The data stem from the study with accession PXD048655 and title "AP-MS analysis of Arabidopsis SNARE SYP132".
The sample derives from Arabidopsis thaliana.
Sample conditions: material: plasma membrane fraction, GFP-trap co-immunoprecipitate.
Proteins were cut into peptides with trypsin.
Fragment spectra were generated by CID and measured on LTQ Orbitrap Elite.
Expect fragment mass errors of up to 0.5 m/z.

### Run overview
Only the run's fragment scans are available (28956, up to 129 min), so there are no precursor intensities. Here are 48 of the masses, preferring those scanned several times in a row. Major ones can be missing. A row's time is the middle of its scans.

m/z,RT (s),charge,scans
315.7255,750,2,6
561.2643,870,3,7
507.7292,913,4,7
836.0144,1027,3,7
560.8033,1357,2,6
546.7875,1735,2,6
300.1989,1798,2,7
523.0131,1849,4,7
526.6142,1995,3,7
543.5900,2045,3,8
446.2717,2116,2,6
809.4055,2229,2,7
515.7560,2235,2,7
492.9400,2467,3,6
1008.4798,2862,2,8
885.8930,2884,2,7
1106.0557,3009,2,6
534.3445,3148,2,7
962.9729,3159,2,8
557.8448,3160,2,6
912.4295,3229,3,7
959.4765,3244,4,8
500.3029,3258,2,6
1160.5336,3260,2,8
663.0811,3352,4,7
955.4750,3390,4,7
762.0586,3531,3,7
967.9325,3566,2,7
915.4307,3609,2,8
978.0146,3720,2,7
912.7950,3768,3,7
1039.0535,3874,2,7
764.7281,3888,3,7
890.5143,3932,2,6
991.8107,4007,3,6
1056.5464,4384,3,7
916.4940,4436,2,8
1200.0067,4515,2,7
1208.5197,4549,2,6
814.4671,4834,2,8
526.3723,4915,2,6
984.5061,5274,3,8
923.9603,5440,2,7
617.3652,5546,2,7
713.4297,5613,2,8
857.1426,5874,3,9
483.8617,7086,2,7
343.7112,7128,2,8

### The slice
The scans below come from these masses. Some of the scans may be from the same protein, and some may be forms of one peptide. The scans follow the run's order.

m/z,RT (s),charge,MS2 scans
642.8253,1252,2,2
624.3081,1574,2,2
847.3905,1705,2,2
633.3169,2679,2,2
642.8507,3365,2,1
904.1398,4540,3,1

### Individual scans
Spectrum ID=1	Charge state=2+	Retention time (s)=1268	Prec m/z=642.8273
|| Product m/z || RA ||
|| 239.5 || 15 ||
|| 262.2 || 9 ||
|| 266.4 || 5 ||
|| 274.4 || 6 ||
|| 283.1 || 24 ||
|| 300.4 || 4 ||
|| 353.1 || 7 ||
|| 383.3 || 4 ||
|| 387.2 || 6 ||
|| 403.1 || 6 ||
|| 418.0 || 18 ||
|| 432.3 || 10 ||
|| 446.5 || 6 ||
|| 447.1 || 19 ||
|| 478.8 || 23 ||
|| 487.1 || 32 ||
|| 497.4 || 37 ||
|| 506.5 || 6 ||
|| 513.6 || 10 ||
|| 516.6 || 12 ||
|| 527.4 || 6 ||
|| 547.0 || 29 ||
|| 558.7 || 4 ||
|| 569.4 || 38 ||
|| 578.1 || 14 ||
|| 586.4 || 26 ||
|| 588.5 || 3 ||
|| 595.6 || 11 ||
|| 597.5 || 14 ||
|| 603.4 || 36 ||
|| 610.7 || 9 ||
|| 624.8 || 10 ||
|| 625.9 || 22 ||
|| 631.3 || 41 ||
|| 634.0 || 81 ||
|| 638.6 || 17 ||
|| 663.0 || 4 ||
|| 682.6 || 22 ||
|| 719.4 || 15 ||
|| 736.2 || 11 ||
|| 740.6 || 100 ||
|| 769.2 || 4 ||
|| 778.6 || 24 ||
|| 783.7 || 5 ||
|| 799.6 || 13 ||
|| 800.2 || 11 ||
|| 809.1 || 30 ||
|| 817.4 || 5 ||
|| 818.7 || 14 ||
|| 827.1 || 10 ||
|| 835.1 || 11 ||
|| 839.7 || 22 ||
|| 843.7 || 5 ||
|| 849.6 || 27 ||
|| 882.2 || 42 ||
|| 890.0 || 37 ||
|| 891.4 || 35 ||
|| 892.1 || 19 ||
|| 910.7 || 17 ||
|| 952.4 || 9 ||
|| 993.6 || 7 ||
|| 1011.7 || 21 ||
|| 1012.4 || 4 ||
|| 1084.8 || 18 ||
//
Peptide call: IC(cam)TAVHSNLNR
Chance of being right: 99%
Runners-up: n/a
Protein: Pyrroline-5-carboxylate reductase (PROC1, P54904)
What each peak is: b2 (274.4), b4 (446.5), y9²⁺ (506.5), y4 (516.6), b5-H2O (527.4), y10²⁺ or y5-NH3 (586.4), y5 (603.4), precursor-H2O²⁺ (634.0), b6 (682.6), y6 (740.6), y7 (839.7), y8 (910.7), y9-H2O (993.6), y9 (1011.7)

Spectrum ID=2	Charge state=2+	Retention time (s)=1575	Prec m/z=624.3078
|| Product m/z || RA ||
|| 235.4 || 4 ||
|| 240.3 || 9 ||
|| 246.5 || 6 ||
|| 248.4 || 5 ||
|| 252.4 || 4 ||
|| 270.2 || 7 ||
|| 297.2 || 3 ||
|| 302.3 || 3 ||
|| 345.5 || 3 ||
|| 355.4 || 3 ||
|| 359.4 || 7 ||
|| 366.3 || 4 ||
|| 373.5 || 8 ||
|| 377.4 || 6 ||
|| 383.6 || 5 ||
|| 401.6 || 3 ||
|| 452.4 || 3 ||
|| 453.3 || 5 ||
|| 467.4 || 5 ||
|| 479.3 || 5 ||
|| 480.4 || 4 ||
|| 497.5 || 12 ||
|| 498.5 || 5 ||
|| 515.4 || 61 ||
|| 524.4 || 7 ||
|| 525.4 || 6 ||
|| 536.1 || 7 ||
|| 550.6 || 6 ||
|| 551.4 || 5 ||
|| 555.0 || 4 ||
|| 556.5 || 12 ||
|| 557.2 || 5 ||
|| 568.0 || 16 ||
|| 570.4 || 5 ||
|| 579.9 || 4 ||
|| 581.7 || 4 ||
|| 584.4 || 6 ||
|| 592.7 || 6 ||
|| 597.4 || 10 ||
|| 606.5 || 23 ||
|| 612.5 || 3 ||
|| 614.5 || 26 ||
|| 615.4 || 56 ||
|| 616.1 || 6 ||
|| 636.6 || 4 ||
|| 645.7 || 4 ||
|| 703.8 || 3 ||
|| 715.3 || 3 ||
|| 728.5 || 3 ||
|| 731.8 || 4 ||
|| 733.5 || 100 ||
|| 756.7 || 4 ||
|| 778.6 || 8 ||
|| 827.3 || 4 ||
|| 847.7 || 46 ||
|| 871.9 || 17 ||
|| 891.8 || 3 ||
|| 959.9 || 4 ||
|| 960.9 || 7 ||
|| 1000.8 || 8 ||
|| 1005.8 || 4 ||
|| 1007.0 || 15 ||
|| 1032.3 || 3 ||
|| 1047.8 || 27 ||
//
Peptide call: LSSLNPGSDEKT
Chance of being right: 99%
Runners-up: n/a
Protein: Protein HHL1, chloroplastic (HHL1, Q8LDL0)
What each peak is: y2 (248.4), a4 (373.5), y3 (377.4), b4-H2O (383.6), b4 (401.6), b5-H2O (497.5), b5 (515.4), y11²⁺ (568.0), b6 (612.5), precursor-H2O²⁺ (615.4), y6 (636.6), y7 (733.5), b8 (756.7), y8 (847.7), b9 (871.9), y9 (960.9), b10 (1000.8), y10 (1047.8)

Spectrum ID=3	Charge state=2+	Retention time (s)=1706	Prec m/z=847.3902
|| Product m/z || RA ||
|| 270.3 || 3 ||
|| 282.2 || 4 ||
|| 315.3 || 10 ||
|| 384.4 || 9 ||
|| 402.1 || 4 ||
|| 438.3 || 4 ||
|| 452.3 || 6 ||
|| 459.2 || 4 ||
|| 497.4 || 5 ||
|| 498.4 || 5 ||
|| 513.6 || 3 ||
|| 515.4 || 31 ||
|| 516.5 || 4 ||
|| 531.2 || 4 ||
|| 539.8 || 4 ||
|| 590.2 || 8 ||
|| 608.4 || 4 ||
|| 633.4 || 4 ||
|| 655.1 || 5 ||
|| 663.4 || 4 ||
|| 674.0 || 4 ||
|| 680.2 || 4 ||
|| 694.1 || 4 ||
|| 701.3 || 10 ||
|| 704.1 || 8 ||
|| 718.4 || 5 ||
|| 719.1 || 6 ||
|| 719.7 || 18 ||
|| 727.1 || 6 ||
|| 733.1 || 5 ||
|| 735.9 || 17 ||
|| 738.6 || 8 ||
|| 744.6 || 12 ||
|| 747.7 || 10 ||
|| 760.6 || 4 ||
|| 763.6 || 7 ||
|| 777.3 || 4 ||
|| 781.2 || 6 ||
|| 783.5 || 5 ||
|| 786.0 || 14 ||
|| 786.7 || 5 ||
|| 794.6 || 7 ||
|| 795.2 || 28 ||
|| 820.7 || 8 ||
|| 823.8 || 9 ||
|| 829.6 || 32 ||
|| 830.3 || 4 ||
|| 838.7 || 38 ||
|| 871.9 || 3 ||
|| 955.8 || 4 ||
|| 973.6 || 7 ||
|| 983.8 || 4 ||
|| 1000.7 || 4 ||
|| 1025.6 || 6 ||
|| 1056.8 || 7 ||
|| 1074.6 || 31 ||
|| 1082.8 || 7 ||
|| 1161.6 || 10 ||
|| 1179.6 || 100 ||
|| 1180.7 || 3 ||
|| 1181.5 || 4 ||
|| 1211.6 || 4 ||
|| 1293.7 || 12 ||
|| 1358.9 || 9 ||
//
Against scan 2, the neutral mass is about 446.16 Da heavier. The peaks in common include scan 2's b5 and b10. Shifted by that mass: scan 2's y6 to 1082.8 (y10 here), y7 to 1179.6 (y11 here), y8 to 1293.7 (y12 here).
Peptide call: LSSLNPGSDEKTEETS
Chance of being right: 99%
Runners-up: n/a
Protein: Protein HHL1, chloroplastic (HHL1, Q8LDL0)
What each peak is: b3-H2O (270.3), b4-NH3 (384.4), b5-H2O (497.4), b5-NH3 (498.4), y9²⁺ (513.6), b5 (515.4), b5 isotope (516.5), y13²⁺ (704.1), b14²⁺ (744.6), y14²⁺ (747.7), b15-H2O²⁺ (786.0), b15²⁺ (795.2), precursor-H2O²⁺ (838.7), b10 (1000.7), y9 (1025.6), y10 (1082.8), y11-H2O (1161.6), y11 (1179.6), y11 isotope (1180.7), b12-H2O (1211.6), y12 (1293.7), b13 (1358.9)

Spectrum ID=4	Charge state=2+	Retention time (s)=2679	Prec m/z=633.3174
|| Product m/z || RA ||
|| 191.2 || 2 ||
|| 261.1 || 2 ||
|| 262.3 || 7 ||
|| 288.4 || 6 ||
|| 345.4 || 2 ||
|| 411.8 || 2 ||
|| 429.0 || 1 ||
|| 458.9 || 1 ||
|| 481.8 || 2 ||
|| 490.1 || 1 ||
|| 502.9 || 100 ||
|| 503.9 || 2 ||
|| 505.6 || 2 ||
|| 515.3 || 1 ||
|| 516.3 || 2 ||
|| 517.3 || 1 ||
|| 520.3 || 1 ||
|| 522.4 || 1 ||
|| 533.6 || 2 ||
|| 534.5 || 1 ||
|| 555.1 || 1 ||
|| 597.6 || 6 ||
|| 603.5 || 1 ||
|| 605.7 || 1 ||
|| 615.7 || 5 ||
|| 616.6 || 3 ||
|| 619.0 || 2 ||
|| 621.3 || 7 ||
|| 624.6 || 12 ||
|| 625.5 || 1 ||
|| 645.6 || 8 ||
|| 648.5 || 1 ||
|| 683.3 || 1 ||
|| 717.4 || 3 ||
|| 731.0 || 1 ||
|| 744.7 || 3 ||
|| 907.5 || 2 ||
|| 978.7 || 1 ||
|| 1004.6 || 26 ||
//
Peptide call: AW(kyn)PYVQNDLR
Chance of being right: 90%
Runners-up: n/a
Protein: Oxygen-evolving enhancer protein 3-2, chloroplastic (PSBQ2, Q41932) (or a close relative)
What each peak is: b2 (262.3), y2 (288.4), y8²⁺ (502.9), b5 (621.3), precursor-H2O²⁺ (624.6), y5 (645.6), y6 (744.7), y7 (907.5), y8 (1004.6)

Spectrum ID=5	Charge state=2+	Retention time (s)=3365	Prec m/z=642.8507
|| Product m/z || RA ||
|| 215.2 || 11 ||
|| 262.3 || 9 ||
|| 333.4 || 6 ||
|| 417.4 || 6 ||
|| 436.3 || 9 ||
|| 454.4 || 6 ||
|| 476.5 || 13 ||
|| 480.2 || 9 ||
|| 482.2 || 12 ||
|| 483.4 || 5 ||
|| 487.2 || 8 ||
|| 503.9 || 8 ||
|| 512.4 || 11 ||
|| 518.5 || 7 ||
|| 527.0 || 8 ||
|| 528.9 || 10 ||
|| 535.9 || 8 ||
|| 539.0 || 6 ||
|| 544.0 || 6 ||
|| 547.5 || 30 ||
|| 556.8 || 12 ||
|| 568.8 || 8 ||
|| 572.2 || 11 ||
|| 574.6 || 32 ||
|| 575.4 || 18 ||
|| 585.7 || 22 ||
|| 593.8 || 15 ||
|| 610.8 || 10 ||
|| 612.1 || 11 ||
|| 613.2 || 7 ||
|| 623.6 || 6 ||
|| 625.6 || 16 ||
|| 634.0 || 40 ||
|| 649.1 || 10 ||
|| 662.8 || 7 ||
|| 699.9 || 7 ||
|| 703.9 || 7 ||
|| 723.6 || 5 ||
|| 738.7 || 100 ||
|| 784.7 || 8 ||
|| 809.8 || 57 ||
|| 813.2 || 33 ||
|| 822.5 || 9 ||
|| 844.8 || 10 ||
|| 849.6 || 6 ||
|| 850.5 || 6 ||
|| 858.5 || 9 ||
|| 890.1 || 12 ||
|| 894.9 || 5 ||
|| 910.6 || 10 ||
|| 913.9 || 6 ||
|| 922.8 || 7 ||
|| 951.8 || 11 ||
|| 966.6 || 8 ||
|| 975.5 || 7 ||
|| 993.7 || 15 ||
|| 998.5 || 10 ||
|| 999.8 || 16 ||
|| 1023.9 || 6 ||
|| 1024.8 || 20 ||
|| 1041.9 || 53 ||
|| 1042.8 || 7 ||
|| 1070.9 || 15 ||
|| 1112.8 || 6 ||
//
Peptide call: DVAW(kyn)APNLGLPK
Chance of being right: 90%
Runners-up: n/a
Protein: Protein transport protein SEC13 homolog A (SEC13A, Q9SRI1) (or a close relative)
What each peak is: b2 (215.2), b4 (476.5), y10²⁺ (535.9), b5 (547.5), y11²⁺ (585.7), y6-H2O (623.6), precursor-H2O²⁺ (634.0), y7 (738.7), y8 (809.8), y9 (999.8), b10-H2O (1023.9), b10-NH3 (1024.8), b10 (1041.9), b10 isotope (1042.8), y10 (1070.9)

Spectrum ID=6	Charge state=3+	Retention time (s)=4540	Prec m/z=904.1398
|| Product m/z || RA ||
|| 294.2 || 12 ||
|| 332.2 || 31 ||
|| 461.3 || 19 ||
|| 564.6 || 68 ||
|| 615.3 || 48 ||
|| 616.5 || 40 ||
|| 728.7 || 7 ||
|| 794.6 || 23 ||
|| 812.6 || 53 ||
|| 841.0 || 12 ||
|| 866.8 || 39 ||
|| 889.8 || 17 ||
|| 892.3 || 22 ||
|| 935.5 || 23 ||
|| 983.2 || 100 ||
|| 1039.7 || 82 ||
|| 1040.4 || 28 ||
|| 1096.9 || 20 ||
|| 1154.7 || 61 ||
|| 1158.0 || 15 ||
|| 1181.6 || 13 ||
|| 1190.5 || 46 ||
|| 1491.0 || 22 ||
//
Peptide call: no reliable match

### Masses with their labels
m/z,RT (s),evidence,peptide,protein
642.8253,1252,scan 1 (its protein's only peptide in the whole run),IC(cam)TAVHSNLNR,PROC1 (rests on one peptide)
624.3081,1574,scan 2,LSSLNPGSDEKT,HHL1
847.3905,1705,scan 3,LSSLNPGSDEKTEETS,HHL1
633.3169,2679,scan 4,AW(kyn)PYVQNDLR,PSBQ2 (or a close relative)
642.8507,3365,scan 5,DVAW(kyn)APNLGLPK,SEC13A (or a close relative)
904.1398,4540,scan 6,unlabelled,-

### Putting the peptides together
- Scans 2 and 3: 2 peptides of Protein HHL1, chloroplastic (HHL1, Q8LDL0). These scans cover residues 210-225 of its 231 residues.